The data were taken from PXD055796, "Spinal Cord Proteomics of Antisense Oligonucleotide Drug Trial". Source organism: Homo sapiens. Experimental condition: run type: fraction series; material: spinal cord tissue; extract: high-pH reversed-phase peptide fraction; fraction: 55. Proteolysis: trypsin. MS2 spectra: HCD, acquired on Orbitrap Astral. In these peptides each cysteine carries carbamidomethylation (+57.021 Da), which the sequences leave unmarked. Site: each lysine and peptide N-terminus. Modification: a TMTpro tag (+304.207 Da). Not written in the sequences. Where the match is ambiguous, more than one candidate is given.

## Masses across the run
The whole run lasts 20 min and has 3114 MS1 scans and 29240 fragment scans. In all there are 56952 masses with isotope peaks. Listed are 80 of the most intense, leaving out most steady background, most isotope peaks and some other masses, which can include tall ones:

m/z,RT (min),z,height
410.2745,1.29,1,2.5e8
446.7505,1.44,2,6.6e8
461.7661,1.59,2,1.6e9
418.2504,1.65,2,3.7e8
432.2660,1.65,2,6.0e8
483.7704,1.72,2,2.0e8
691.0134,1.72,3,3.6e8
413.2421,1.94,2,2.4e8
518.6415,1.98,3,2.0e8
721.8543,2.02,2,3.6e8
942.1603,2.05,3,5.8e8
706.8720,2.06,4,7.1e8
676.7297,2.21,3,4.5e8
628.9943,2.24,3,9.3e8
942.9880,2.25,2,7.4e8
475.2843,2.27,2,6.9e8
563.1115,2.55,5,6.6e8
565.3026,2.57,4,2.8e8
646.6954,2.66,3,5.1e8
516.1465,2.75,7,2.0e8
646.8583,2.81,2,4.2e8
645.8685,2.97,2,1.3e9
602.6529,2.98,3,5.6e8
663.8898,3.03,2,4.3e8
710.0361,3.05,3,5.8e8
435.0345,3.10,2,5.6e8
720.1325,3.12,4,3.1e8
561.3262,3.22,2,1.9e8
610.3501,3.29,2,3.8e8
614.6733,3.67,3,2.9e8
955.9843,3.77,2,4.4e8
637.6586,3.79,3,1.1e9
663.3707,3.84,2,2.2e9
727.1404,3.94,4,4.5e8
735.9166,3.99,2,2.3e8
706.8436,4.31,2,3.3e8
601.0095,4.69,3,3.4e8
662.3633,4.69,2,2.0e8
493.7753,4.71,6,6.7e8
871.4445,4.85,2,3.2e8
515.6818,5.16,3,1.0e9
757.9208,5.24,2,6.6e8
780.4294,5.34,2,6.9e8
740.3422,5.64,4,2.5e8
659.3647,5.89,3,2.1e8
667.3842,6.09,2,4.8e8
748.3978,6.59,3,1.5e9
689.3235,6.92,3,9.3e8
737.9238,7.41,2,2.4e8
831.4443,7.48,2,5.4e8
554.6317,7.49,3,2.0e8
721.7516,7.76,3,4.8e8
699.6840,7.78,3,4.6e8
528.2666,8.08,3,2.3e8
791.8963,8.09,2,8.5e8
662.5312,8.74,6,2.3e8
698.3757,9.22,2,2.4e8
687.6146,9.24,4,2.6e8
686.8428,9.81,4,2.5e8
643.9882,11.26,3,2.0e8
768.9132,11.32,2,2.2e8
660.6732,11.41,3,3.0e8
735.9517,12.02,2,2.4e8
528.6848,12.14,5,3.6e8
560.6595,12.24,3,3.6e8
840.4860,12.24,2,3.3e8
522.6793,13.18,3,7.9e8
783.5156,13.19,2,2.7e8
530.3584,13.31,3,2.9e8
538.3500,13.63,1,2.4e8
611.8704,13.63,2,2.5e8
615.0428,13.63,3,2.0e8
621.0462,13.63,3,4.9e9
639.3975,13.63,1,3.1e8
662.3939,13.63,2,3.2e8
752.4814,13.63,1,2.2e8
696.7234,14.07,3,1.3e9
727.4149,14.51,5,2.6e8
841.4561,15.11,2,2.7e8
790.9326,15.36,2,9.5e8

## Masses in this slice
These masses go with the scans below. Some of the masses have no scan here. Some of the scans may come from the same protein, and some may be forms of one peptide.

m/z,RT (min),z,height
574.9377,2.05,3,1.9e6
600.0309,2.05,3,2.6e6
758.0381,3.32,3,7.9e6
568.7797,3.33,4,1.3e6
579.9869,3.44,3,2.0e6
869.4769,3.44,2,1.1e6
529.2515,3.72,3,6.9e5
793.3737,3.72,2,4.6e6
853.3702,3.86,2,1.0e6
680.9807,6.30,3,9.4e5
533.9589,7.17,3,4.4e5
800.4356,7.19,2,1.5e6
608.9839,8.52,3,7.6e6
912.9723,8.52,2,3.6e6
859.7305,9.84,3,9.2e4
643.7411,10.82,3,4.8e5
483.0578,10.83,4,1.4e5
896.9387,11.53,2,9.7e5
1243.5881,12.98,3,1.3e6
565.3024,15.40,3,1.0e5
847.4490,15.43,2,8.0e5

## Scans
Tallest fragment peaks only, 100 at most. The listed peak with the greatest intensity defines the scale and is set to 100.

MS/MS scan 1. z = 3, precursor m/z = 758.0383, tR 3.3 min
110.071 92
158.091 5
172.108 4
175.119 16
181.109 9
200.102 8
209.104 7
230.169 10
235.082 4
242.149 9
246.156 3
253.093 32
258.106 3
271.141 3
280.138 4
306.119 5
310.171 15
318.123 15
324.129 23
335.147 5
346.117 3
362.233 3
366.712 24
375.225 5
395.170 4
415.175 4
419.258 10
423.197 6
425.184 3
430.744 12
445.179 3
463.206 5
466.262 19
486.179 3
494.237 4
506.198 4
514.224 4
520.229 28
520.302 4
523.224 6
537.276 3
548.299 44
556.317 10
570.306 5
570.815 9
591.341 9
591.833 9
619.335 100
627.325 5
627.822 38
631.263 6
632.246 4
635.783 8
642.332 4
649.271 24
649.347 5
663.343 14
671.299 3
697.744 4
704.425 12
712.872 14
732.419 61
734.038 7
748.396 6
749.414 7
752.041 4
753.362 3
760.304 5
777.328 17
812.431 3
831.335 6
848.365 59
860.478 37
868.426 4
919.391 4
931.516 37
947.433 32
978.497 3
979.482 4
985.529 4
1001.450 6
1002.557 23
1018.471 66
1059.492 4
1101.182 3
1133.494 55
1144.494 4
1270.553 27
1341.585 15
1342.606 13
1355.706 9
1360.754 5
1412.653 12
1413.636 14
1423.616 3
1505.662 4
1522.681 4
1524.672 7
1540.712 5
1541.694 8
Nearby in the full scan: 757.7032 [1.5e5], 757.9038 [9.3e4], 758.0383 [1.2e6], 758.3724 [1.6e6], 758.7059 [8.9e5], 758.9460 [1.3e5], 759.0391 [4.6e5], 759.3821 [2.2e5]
Proposed sequence: NEAIQAAHDAVAQEGQCR
Estimated probability: 99%
From: Ubiquitin carboxyl-terminal hydrolase isozyme L1 (UCHL1, P09936)
Peak assignments:
110.071: imm H
158.091: y1-NH3
172.108: int QA-CO
175.119: y1
181.109: int AH-CO
200.102: int QA
209.104: int AH
242.149: int IQ
253.093: int HD
258.106: int QE
271.141: int QAA
280.138: int AAH
318.123: y2-NH3
324.129: int AHD
335.147: y2
346.117: int GQC
419.258: b1
423.197: int HDAV
463.206: y3
520.229: y4
520.302: a2
548.299: b2
570.306: b8^2+
591.341: a3
619.335: b3
627.822: b9^2+
631.263: y5-H2O
632.246: y5-NH3
635.783: y11^2+
649.271: y5
663.343: b10^2+
671.299: y12^2+
704.425: a4
712.872: b11^2+
732.419: b4
748.396: b12^2+
752.041: p-H2O^3+
760.304: y6-NH3
777.328: y6
812.431: b13^2+
831.335: y7-NH3
848.365: y7
860.478: b5
868.426: b14-NH3^2+
931.516: b6
947.433: y8
985.529: b7-NH3
1001.450: y9-NH3
1002.557: b7
1018.471: y9
1133.494: y10
1270.553: y11
1341.585: y12
1522.681: y14-H2O

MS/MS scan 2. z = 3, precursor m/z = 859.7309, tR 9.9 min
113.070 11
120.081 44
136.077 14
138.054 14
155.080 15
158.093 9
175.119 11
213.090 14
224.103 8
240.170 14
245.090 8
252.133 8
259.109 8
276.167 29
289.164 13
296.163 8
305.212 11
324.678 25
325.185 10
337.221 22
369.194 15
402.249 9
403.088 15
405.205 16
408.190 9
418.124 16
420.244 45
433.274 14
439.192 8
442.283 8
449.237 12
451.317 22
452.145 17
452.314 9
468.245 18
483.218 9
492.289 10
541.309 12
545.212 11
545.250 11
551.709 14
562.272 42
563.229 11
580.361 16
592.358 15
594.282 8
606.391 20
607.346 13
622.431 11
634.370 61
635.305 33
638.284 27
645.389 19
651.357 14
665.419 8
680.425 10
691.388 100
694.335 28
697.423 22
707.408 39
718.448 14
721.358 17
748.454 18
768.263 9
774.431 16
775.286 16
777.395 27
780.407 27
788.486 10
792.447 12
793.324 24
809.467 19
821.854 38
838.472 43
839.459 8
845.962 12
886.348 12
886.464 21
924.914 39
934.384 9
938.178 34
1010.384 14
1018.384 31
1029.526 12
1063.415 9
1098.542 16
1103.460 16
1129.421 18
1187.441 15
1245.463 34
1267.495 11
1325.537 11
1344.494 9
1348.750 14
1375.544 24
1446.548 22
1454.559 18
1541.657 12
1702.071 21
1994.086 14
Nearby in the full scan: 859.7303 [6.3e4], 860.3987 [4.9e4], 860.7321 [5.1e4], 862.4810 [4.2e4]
Proposed sequence: DLTGFPGPLNDQDN[Ammonia-loss]EDCINR
Estimated probability: 70%
From: Alpha-2-macroglobulin (A2M, P01023), if the peptide is right
Peak assignments:
120.081: imm F
158.093: y1-NH3
175.119: y1
252.133: int PGP
289.164: y2
305.212: cleaved tag
402.249: y3
420.244: b1
545.250: y4-NH3
562.272: y4
634.370: b3
691.388: b4
793.324: y13^2+
821.854: y14^2+
838.472: b5
886.348: y7-NH3
1018.384: y8
1129.421: y9-NH3
1375.544: y11

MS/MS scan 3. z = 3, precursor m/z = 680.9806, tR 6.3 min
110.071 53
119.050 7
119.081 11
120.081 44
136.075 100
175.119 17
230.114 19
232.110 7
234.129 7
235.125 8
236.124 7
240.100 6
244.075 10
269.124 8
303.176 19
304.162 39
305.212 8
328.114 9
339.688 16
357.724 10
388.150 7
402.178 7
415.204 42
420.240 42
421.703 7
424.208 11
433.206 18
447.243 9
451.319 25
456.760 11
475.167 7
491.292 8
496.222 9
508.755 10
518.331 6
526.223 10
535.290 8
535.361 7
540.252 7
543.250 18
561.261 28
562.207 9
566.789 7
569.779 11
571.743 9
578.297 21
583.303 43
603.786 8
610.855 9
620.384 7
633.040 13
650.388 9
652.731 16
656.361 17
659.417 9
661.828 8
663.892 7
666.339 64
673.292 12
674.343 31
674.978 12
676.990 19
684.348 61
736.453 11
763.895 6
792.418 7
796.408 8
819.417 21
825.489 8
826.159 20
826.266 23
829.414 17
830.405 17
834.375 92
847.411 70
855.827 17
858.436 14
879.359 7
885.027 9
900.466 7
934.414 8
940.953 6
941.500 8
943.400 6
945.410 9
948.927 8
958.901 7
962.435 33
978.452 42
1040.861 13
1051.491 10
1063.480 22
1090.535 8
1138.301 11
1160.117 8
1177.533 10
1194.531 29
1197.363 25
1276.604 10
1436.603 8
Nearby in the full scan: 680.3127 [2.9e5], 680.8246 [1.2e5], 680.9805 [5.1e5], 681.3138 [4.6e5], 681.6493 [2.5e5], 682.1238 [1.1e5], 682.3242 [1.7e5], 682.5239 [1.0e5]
Proposed sequence: DYTYMTQCLQEER
Estimated probability: 99%
From: Transmembrane and coiled-coil domains protein 2 (TMCC2, O75069)
Peak assignments:
136.075: imm Y
175.119: y1
230.114: int TQ
304.162: y2
305.212: cleaved tag
402.178: int QCL
420.240: b1
433.206: y3
543.250: y4-H2O
561.261: y4
583.303: b2
656.361: a3
666.339: b3-H2O
674.343: y5
674.978: p-H2O^3+
684.348: b3
819.417: a4
834.375: y6
847.411: b4
945.410: y7-NH3
962.435: y7
978.452: b5
1063.480: y8
1194.531: y9

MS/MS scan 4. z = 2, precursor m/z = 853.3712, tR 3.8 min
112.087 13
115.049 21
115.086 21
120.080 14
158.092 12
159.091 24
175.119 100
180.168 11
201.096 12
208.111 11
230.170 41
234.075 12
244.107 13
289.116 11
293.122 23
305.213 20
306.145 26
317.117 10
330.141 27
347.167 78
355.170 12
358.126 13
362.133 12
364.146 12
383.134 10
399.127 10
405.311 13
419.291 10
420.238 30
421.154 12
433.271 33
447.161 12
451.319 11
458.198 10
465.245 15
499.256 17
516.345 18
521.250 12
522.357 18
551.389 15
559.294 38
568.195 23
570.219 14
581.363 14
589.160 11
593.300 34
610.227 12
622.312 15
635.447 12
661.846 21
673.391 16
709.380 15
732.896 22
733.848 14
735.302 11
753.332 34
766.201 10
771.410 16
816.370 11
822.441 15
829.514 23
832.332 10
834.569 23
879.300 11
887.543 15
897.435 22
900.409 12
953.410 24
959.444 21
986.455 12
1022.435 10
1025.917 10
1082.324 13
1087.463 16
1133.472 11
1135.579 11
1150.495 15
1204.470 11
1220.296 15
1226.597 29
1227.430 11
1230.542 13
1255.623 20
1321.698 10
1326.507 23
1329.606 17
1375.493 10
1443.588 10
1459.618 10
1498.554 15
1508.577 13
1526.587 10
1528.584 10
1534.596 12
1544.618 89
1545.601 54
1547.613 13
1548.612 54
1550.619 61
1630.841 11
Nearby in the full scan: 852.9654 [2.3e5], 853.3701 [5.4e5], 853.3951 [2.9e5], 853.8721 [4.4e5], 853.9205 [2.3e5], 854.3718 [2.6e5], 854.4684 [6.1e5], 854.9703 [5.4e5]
Proposed sequence: CQCFSGWEGDR
Estimated probability: 99%
From: Integrin beta-8 (ITGB8, P26012)
Peak assignments:
112.087: imm R-NH3
120.080: imm F
158.092: y1-NH3
159.091: imm W
175.119: y1
305.213: cleaved tag
330.141: y3-NH3
347.167: y3
458.198: y4-H2O
465.245: b1
593.300: b2
753.332: b3
900.409: b4
953.410: y8
1230.542: b7

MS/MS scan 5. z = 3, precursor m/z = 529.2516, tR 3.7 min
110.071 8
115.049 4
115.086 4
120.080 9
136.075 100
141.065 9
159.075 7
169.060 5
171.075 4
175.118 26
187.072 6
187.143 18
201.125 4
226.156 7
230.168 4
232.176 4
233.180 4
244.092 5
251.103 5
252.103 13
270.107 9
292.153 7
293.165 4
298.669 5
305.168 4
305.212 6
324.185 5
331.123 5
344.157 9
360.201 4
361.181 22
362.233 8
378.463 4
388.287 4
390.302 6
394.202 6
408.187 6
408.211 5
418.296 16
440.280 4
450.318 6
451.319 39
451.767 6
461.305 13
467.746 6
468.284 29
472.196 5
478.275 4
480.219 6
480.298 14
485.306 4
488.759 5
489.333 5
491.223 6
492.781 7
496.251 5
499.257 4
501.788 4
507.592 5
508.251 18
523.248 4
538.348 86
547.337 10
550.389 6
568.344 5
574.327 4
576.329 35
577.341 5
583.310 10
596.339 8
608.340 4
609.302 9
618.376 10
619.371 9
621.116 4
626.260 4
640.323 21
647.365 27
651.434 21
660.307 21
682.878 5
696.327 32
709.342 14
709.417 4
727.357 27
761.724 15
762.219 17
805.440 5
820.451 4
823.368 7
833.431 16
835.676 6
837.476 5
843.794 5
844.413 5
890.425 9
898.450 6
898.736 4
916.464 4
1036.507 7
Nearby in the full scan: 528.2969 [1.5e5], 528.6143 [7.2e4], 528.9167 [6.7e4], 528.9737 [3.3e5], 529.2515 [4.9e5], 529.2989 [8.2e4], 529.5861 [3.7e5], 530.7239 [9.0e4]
Proposed sequence: YDGSYSTFGER
Estimated probability: 99%
From: Alpha-2-macroglobulin (A2M, P01023)
Peak assignments:
120.080: imm F
136.075: imm Y
175.118: y1
305.212: cleaved tag
344.157: y3-NH3
361.181: y3
440.280: a1
468.284: b1
491.223: y4-NH3
508.251: y4
523.248: p-H2O^3+
583.310: b2
609.302: y5
640.323: b3
696.327: y6
709.342: b4-H2O
727.357: b4
890.425: b5

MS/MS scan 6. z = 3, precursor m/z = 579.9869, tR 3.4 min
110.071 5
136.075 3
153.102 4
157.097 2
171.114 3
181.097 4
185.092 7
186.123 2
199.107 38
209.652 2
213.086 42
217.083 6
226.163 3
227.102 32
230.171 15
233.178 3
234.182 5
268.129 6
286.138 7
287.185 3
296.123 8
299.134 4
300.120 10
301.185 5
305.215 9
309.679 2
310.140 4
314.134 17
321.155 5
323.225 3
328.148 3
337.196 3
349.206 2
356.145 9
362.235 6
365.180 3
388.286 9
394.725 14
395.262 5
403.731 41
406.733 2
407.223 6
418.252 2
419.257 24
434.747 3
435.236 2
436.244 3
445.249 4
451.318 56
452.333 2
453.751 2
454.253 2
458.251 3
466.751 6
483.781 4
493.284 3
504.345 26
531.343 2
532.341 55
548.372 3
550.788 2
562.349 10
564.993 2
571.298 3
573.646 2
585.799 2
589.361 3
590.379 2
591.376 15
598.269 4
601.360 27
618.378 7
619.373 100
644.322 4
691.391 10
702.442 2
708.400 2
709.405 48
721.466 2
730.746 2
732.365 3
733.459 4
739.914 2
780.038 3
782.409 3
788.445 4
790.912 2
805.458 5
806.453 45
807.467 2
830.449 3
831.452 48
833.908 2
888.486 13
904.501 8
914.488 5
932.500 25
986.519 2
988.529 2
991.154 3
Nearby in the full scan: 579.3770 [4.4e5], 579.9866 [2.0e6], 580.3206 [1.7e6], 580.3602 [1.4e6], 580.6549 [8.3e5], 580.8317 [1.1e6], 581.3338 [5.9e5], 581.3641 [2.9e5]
Proposed sequence: GGLSPDTPEEK
Estimated probability: 99%
From: Heterogeneous nuclear ribonucleoprotein D0 (HNRNPD, Q14103)
Peak assignments:
157.097: int SP-CO
171.114: int GL
181.097: int TP-H2O
185.092: int SP
199.107: int TP
213.086: int PD
217.083: int DT
226.163: y1^2+
227.102: int PE
296.123: int PDT-H2O
300.120: int SPD
305.215: cleaved tag
310.140: int TPE-H2O
314.134: int PDT
328.148: int TPE
356.145: int PEE
362.235: b1
394.725: y4-H2O^2+
403.731: y4^2+
419.257: b2
445.249: y5-H2O^2+
451.318: y1
454.253: y5^2+
504.345: a3
532.341: b3
562.349: y2-H2O
591.376: a4
601.360: b4-H2O
619.373: b4
691.391: y3-H2O
709.405: y3
788.445: y4-H2O
806.453: y4
831.452: b6
904.501: a7
914.488: b7-H2O
932.500: b7

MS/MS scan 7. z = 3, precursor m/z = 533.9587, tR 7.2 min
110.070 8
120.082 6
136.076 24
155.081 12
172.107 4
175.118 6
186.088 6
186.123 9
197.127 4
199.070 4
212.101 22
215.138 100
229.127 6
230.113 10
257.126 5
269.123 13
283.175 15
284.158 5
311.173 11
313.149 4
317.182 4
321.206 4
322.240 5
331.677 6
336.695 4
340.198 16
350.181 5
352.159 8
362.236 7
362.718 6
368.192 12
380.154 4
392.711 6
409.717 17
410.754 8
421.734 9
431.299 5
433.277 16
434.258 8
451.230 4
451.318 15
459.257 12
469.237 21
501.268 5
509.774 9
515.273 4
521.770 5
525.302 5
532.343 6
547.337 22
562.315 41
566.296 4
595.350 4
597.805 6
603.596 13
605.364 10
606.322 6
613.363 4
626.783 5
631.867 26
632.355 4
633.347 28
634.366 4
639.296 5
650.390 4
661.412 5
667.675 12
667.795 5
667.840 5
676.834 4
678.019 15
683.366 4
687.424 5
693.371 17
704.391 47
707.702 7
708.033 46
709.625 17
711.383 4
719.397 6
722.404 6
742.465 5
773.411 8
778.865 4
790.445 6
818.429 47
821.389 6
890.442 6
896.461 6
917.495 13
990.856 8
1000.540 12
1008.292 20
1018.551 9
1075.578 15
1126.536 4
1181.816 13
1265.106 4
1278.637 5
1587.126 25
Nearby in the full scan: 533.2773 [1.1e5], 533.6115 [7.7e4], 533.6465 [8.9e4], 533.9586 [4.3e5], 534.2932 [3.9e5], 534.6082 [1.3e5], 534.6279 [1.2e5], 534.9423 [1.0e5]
Proposed sequence: GAEAANVTGPGGVPV
Estimated probability: 99%
From: Y-box-binding protein 1 (YBX1, P67809)
Peak assignments:
197.127: y2-H2O
212.101: int GPG
215.138: y2
257.126: int AAN
269.123: int GPGG
311.173: int PGGV
313.149: int TGPG
362.236: b1
433.277: b2
525.302: y6
562.315: b3
633.347: b4
683.366: y8
704.391: b5
818.429: b6
917.495: b7
1000.540: b8-H2O
1018.551: b8
1075.578: b9

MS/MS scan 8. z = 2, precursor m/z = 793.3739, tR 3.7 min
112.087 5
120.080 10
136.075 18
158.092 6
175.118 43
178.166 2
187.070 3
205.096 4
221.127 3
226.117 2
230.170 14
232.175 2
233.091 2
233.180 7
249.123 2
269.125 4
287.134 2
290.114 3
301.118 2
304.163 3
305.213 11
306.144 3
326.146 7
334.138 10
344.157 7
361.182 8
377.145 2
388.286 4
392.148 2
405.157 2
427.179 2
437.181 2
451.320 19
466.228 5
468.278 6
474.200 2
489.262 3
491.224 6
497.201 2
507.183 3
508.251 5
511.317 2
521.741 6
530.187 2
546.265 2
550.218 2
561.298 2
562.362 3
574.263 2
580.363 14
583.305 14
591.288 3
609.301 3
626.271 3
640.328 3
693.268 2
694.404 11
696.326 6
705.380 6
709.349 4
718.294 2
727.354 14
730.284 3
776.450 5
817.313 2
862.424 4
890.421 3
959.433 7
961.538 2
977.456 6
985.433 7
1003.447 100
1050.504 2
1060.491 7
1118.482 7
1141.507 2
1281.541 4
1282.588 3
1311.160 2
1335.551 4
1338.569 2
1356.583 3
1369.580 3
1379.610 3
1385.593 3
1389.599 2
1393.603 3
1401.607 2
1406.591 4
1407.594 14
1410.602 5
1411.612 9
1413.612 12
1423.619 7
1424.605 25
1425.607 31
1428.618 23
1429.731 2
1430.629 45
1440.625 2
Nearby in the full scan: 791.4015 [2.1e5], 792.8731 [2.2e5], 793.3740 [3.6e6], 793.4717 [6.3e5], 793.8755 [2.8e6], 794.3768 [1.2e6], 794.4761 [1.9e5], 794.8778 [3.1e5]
The same neutral mass as scan 5, in a different charge state and at about the same time. The peaks in common include that scan's b3, b4, b5, y1, y3, y4, y5 and y6.
Proposed sequence: YDGSYSTFGER
Estimated probability: 99%
From: Alpha-2-macroglobulin (A2M, P01023)
Peak assignments:
112.087: imm R-NH3
120.080: imm F
136.075: imm Y
158.092: y1-NH3
175.118: y1
187.070: int GE
205.096: int FG
221.127: int TF-CO
249.123: int TF
287.134: y2-NH3
304.163: y2
305.213: cleaved tag
306.144: int TFG
334.138: int FGE
344.157: y3-NH3
361.182: y3
468.278: b1
491.224: y4-NH3
508.251: y4
583.305: b2
591.288: y5-H2O
609.301: y5
640.328: b3
696.326: y6
709.349: b4-H2O
727.354: b4
862.424: a5
890.421: b5
959.433: b6-H2O
977.456: b6
985.433: y9-H2O
1003.447: y9
1060.491: b7-H2O
1118.482: y10
1282.588: b9
1393.603: b10-H2O
1411.612: b10

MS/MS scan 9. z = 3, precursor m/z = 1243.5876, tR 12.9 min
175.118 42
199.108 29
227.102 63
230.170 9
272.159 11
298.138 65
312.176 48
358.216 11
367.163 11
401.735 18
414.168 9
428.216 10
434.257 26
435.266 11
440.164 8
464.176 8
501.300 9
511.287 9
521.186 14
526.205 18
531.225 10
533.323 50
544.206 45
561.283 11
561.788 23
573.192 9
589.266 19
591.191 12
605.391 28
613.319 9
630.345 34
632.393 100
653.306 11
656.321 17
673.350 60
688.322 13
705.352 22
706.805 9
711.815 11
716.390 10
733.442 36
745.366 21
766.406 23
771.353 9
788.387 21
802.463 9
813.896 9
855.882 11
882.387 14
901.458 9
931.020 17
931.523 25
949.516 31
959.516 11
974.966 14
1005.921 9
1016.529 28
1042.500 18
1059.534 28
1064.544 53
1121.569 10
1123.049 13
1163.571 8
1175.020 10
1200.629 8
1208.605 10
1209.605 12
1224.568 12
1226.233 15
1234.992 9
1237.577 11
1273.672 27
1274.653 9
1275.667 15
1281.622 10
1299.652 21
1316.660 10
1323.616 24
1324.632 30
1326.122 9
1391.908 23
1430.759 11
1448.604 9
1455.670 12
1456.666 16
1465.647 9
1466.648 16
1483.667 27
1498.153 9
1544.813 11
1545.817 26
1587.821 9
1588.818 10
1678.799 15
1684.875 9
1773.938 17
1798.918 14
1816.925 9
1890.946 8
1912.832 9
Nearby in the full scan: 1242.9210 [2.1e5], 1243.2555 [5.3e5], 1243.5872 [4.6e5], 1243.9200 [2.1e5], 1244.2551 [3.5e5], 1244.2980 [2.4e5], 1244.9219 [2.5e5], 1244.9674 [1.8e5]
Proposed sequence: EVVTSEDGSDCPEAMDLGTLSGIGTLDGFRHR as its M+3 isotope
Estimated probability: 90%
From: Fibrinogen alpha chain (FGA, P02671)
Peak assignments:
175.118: y1
272.159: int LGT
298.138: int PEA
312.176: y2
434.257: b1
533.323: b2
544.206: int PEAMD
632.393: b3
733.442: b4
802.463: b5-H2O
931.523: b6-H2O
949.516: b6
1064.544: b7
1121.569: b8
1208.605: b9
1209.605: b9 M+1
1323.616: b10
1465.647: b11-H2O
1466.648: b11-H2O M+1
1483.667: b11

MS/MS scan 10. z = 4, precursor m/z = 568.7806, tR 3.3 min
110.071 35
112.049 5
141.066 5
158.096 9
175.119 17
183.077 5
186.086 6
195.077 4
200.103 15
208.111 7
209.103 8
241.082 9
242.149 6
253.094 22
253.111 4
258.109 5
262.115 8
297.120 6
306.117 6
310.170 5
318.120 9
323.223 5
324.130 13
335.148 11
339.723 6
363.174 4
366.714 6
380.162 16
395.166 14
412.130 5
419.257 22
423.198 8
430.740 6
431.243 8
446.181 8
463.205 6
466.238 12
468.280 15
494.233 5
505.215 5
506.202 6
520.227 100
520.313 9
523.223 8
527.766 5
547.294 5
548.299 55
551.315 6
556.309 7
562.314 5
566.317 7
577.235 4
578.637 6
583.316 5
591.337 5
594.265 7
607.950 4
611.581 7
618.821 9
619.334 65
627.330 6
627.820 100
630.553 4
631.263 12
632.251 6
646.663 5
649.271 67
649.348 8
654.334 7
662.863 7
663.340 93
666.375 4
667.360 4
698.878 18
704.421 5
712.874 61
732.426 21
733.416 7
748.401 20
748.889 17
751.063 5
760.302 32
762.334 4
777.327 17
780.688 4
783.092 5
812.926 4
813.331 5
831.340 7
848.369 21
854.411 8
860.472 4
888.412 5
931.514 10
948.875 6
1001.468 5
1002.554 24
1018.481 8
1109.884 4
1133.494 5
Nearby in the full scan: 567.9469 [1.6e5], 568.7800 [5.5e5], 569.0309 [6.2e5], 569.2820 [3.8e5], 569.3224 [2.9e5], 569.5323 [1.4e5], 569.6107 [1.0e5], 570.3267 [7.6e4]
Same neutral mass as scan 1, at another charge and at about the same time. The peaks in common include that scan's y2, y3, y4, y5, y6, y7, y9 and y10.
Proposed sequence: NEAIQAAHDAVAQEGQCR
Estimated probability: 99%
From: Ubiquitin carboxyl-terminal hydrolase isozyme L1 (UCHL1, P09936)
Peak assignments:
110.071: imm H
175.119: y1
186.086: int GQ
200.103: int QA
209.103: int AH
242.149: int IQ
253.094: int HD
258.109: int QE
318.120: y2-NH3
324.130: int AHD
335.148: y2
380.162: y6-H2O^2+
395.166: int AAHD
419.257: b1
423.198: int HDAV
446.181: y3-NH3
463.205: y3
520.227: y4
548.299: b2
591.337: a3
618.821: b9-H2O^2+
619.334: b3
627.820: b9^2+
631.263: y5-H2O
632.251: y5-NH3
649.271: y5
654.334: b10-H2O^2+
663.340: b10^2+
704.421: a4
712.874: b11^2+
732.426: b4
748.401: b12^2+
760.302: y6-NH3
762.334: y14-NH3^2+
777.327: y6
831.340: y7-NH3
848.369: y7
860.472: b5
931.514: b6
1002.554: b7
1018.481: y9
1133.494: y10

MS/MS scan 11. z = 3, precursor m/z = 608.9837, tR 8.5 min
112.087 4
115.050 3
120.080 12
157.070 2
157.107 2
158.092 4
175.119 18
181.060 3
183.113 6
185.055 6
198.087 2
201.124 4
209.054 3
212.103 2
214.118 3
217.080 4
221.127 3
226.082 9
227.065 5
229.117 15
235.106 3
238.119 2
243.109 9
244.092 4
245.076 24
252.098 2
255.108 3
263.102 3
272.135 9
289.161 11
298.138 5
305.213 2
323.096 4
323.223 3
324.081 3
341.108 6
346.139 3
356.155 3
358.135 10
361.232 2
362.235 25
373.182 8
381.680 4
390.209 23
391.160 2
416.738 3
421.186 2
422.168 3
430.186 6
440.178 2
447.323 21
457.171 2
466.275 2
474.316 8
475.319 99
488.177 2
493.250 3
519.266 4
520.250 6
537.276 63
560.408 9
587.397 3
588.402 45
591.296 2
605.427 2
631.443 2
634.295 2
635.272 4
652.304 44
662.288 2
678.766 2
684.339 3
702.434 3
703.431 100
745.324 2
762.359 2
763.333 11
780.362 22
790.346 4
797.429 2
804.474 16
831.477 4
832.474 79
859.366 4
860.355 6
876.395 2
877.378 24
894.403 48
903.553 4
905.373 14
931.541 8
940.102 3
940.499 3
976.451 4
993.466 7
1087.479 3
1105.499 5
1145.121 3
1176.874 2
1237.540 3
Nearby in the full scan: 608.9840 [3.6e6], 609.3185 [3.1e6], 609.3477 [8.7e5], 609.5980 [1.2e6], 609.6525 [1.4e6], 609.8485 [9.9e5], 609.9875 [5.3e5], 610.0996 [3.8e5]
Proposed sequence: GLIDEVNQDFTNR
Estimated probability: 99%
From: Fibrinogen alpha chain (FGA, P02671)
Peak assignments:
112.087: imm R-NH3
120.080: imm F
157.107: y1-H2O
158.092: y1-NH3
175.119: y1
201.124: int ID-CO
214.118: int VN
217.080: int DE-CO
227.065: int DE-H2O
229.117: int ID
235.106: int DF-CO
243.109: int NQ
244.092: int QD
245.076: int DE
263.102: int DF
272.135: y2-NH3
289.161: y2
305.213: cleaved tag
358.135: int NQD
362.235: b1
373.182: y3-NH3
381.680: y6-H2O^2+
390.209: y3
391.160: int QDF
447.323: a2
475.319: b2
519.266: y4-H2O
520.250: y4-NH3
537.276: y4
560.408: a3
588.402: b3
634.295: y5-H2O
635.272: y5-NH3
652.304: y5
703.431: b4
763.333: y6-NH3
780.362: y6
804.474: a5
832.474: b5
876.395: y7-H2O
877.378: y7-NH3
894.403: y7
931.541: b6
976.451: y8-NH3
993.466: y8
1237.540: y10

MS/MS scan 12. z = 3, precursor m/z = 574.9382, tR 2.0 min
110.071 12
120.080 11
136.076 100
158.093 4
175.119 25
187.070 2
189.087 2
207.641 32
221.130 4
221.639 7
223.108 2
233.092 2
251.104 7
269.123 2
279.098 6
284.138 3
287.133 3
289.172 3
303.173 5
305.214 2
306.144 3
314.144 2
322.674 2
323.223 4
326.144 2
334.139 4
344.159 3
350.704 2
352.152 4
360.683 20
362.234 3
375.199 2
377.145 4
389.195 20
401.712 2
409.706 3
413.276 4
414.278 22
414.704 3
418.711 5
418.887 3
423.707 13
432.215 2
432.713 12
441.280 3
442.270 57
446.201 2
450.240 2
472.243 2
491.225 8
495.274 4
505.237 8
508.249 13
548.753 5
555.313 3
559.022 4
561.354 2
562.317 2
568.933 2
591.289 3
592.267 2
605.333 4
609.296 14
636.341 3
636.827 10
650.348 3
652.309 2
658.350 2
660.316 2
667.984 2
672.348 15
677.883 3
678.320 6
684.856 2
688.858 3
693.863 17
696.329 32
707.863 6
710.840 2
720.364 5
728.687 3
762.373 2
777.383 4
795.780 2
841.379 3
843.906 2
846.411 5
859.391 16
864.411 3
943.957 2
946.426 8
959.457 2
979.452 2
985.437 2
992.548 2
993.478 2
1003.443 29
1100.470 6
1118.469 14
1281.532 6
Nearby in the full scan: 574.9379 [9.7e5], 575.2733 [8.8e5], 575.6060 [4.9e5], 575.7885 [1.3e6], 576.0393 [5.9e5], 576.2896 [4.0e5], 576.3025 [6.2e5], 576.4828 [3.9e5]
Compared with scan 8, the neutral mass is about 137.06 Da heavier. Shared peaks include that scan's y1, y4, y5, y6, y9 and y10. Moved by the same mass: scan 8's b1 to 605.333 (b2 here), b2 to 720.364 (b3 here), b3 to 777.383 (b4 here), b4 to 864.411 (b5 here).
Proposed sequence: HYDGSYSTFGER
Estimated probability: 99%
From: Alpha-2-macroglobulin (A2M, P01023)
Peak assignments:
110.071: imm H
120.080: imm F
136.076: imm Y
158.093: y1-NH3
175.119: y1
187.070: int GE
189.087: int ST
221.639: b1^2+
223.108: int SY-CO
233.092: int SY-H2O
251.104: int SY
279.098: int YD
287.133: y2-NH3
303.173: b2^2+
305.214: cleaved tag
306.144: int TFG
334.139: int FGE
344.159: y3-NH3
360.683: b3^2+
389.195: b4^2+
414.278: a1
423.707: b5-H2O^2+
432.713: b5^2+
442.270: b1
491.225: y4-NH3
505.237: b6-H2O^2+
508.249: y4
548.753: b7-H2O^2+
568.933: p-H2O^3+
591.289: y5-H2O
592.267: y5-NH3
605.333: b2
609.296: y5
678.320: y6-H2O
696.329: y6
720.364: b3
777.383: b4
841.379: y7-H2O
846.411: b5-H2O
859.391: y7
864.411: b5
946.426: y8
985.437: y9-H2O
1003.443: y9
1100.470: y10-H2O
1118.469: y10
1281.532: y11

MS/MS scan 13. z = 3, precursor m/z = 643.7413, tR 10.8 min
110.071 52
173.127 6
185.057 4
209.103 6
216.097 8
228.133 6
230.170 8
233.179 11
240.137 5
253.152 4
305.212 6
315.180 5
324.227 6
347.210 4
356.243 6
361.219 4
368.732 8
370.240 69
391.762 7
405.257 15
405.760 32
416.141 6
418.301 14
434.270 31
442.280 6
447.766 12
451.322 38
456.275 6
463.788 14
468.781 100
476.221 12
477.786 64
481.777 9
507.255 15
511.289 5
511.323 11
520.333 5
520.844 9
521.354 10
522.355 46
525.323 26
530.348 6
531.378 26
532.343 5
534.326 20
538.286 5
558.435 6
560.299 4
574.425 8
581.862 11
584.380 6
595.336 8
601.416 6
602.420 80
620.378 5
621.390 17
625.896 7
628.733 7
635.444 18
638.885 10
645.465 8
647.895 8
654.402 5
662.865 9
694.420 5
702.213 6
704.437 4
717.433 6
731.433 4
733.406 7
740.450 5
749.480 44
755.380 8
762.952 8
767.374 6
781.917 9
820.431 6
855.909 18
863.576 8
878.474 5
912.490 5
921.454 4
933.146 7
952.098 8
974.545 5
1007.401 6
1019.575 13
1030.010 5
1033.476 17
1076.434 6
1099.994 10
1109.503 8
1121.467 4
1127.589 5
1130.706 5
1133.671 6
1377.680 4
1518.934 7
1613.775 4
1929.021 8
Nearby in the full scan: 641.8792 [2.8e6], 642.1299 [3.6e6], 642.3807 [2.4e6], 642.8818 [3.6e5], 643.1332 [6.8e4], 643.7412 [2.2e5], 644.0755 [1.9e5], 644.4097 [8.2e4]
Proposed sequence: LIAHAGSLLNLAK
Estimated probability: 99%
From: Nucleolar protein 58 (NOP58, Q9Y2X3)
Peak assignments:
110.071: imm H
209.103: int AH
216.097: int AGS
228.133: int LN
305.212: cleaved tag
370.240: b4^2+
405.760: b5^2+
418.301: b1
434.270: b6^2+
451.322: y1
468.781: b7-H2O^2+
477.786: b7^2+
522.355: y2
525.323: b8-H2O^2+
531.378: b2
534.326: b8^2+
574.425: a3
581.862: b9-H2O^2+
602.420: b3
635.444: y3
638.885: b10-H2O^2+
647.895: b10^2+
704.437: b11^2+
731.433: b12-NH3^2+
749.480: y4

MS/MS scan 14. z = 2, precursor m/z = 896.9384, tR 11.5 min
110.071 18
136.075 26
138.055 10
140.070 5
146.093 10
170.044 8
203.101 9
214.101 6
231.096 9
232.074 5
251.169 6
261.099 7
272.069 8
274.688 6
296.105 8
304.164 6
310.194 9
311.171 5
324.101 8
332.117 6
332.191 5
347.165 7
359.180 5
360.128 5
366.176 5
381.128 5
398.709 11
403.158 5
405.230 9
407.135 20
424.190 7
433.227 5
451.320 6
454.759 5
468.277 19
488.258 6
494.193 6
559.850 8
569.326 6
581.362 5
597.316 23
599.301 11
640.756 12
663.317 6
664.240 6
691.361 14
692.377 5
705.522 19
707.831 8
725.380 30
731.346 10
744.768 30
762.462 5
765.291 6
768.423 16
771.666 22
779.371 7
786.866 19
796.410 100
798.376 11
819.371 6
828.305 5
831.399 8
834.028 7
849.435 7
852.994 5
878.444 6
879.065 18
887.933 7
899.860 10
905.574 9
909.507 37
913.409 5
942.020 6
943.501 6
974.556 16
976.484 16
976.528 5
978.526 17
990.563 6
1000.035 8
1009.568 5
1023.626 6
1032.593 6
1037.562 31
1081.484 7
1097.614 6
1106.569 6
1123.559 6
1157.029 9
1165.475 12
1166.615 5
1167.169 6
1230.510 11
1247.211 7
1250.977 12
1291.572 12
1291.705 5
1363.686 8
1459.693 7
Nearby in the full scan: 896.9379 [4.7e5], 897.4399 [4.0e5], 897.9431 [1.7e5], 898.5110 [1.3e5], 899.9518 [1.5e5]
Proposed sequence: YEQAIQCYTEAI
Estimated probability: 99%
From: Mitochondrial import receptor subunit TOM70 (TOMM70, O94826)
Peak assignments:
136.075: imm Y
433.227: y4
468.277: b1
569.326: a2
597.316: b2
725.380: b3
768.423: a4
796.410: b4
887.933: p-H2O^2+
909.507: b5
1009.568: a6
1037.562: b6

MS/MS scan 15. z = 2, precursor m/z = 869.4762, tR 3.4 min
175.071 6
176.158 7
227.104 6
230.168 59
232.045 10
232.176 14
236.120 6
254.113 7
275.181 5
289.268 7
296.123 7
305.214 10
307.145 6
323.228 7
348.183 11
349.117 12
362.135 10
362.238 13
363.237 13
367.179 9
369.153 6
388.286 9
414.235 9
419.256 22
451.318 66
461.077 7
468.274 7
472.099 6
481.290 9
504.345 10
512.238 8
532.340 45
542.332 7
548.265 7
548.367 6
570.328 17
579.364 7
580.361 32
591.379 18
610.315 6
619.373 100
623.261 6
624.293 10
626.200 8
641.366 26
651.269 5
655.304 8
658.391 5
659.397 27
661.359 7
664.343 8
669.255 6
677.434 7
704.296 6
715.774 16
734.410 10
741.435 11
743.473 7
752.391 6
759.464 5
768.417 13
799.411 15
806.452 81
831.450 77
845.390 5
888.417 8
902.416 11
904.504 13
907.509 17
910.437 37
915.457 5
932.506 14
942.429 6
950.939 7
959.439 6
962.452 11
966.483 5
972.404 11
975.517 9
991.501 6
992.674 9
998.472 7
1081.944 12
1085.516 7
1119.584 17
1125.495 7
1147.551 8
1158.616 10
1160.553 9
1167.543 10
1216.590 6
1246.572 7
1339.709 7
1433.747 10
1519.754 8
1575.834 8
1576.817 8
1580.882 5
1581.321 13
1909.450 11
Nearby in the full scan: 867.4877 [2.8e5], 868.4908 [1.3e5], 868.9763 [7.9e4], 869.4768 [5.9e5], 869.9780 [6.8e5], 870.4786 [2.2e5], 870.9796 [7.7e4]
Same neutral mass as scan 6, in a different charge state and at about the same time. Recurring here: scan 6's b1, b2, b3, b4, b6, b7, y1 and y4.
Proposed sequence: GGLSPDTPEEK
Estimated probability: 99%
From: Heterogeneous nuclear ribonucleoprotein D0 (HNRNPD, Q14103)
Peak assignments:
305.214: cleaved tag
362.238: b1
419.256: b2
451.318: y1
504.345: a3
532.340: b3
580.361: y2
591.379: a4
619.373: b4
806.452: y4
831.450: b6
904.504: a7
907.509: y5
932.506: b7
1119.584: y7

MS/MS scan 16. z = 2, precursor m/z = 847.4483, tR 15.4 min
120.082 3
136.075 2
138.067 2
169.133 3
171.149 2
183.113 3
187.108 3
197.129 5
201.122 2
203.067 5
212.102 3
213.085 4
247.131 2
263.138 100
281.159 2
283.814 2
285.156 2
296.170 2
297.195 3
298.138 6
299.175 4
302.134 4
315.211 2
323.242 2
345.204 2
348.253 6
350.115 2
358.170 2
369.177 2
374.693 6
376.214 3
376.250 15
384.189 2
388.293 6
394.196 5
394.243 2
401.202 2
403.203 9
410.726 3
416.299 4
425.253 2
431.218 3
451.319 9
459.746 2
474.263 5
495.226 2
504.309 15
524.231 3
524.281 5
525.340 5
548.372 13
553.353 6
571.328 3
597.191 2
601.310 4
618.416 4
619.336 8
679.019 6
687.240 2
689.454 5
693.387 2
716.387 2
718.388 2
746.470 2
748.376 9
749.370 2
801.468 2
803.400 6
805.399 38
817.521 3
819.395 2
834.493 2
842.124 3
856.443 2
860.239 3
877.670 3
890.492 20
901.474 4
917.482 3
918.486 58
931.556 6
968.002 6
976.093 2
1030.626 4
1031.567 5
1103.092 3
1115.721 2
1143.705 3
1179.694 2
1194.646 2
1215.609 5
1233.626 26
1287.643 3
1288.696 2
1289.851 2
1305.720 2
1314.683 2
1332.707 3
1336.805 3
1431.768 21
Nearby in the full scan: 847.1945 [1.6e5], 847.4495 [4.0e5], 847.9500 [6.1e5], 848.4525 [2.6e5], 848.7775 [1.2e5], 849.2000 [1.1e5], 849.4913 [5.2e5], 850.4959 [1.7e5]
Proposed sequence: AQDEGLLSDVVPF
Estimated probability: 99%
From: Trifunctional enzyme subunit beta, mitochondrial (HADHB, P55084)
Peak assignments:
120.082: imm F
169.133: int VP-CO
183.113: int LS-H2O
197.129: int VP
201.122: int LS
203.067: int SD
263.138: y2
302.134: int SDV
348.253: a1
376.250: b1
401.202: int SDVV
504.309: b2
619.336: b3
748.376: b4
805.399: b5
890.492: a6
918.486: b6
1031.567: b7
1215.609: b9-H2O
1233.626: b9
1314.683: b10-H2O
1431.768: b11

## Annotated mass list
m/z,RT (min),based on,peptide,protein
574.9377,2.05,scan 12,HYDGSYSTFGER,A2M
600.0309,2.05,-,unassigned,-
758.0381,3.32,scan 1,NEAIQAAHDAVAQEGQCR,UCHL1
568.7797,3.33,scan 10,NEAIQAAHDAVAQEGQCR,UCHL1
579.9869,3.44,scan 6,GGLSPDTPEEK,HNRNPD
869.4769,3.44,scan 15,GGLSPDTPEEK,HNRNPD
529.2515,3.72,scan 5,YDGSYSTFGER,A2M
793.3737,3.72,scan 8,YDGSYSTFGER,A2M
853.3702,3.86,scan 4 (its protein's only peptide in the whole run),CQCFSGWEGDR,ITGB8 (rests on one peptide)
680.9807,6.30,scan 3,DYTYMTQCLQEER,TMCC2
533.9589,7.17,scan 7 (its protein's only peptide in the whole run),GAEAANVTGPGGVPV,YBX1 (rests on one peptide)
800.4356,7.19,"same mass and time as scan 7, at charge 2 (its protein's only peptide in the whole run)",GAEAANVTGPGGVPV,YBX1 (rests on one peptide)
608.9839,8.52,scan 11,GLIDEVNQDFTNR,FGA
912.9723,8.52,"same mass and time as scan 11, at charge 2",GLIDEVNQDFTNR,FGA
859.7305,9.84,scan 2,DLTGFPGPLNDQDN[Ammonia-loss]EDCINR (uncertain),"A2M, if the peptide is right"
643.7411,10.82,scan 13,LIAHAGSLLNLAK,NOP58
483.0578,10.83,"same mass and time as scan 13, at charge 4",LIAHAGSLLNLAK,NOP58
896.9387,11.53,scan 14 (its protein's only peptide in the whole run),YEQAIQCYTEAI,TOMM70 (rests on one peptide)
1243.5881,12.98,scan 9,EVVTSEDGSDCPEAMDLGTLSGIGTLDGFRHR as its M+3 isotope,FGA
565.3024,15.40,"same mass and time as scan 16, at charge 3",AQDEGLLSDVVPF,HADHB
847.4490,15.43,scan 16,AQDEGLLSDVVPF,HADHB

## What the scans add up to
- Scans 5, 8 and 12: 2 peptides of Alpha-2-macroglobulin (A2M, P01023). These scans cover residues 1020-1031 of its 1474 residues. Scan 2 may belong here too.
- Scans 9 and 11: 2 peptides of Fibrinogen alpha chain (FGA, P02671). These scans cover residues 72-84 and 481-512 of its 866 residues.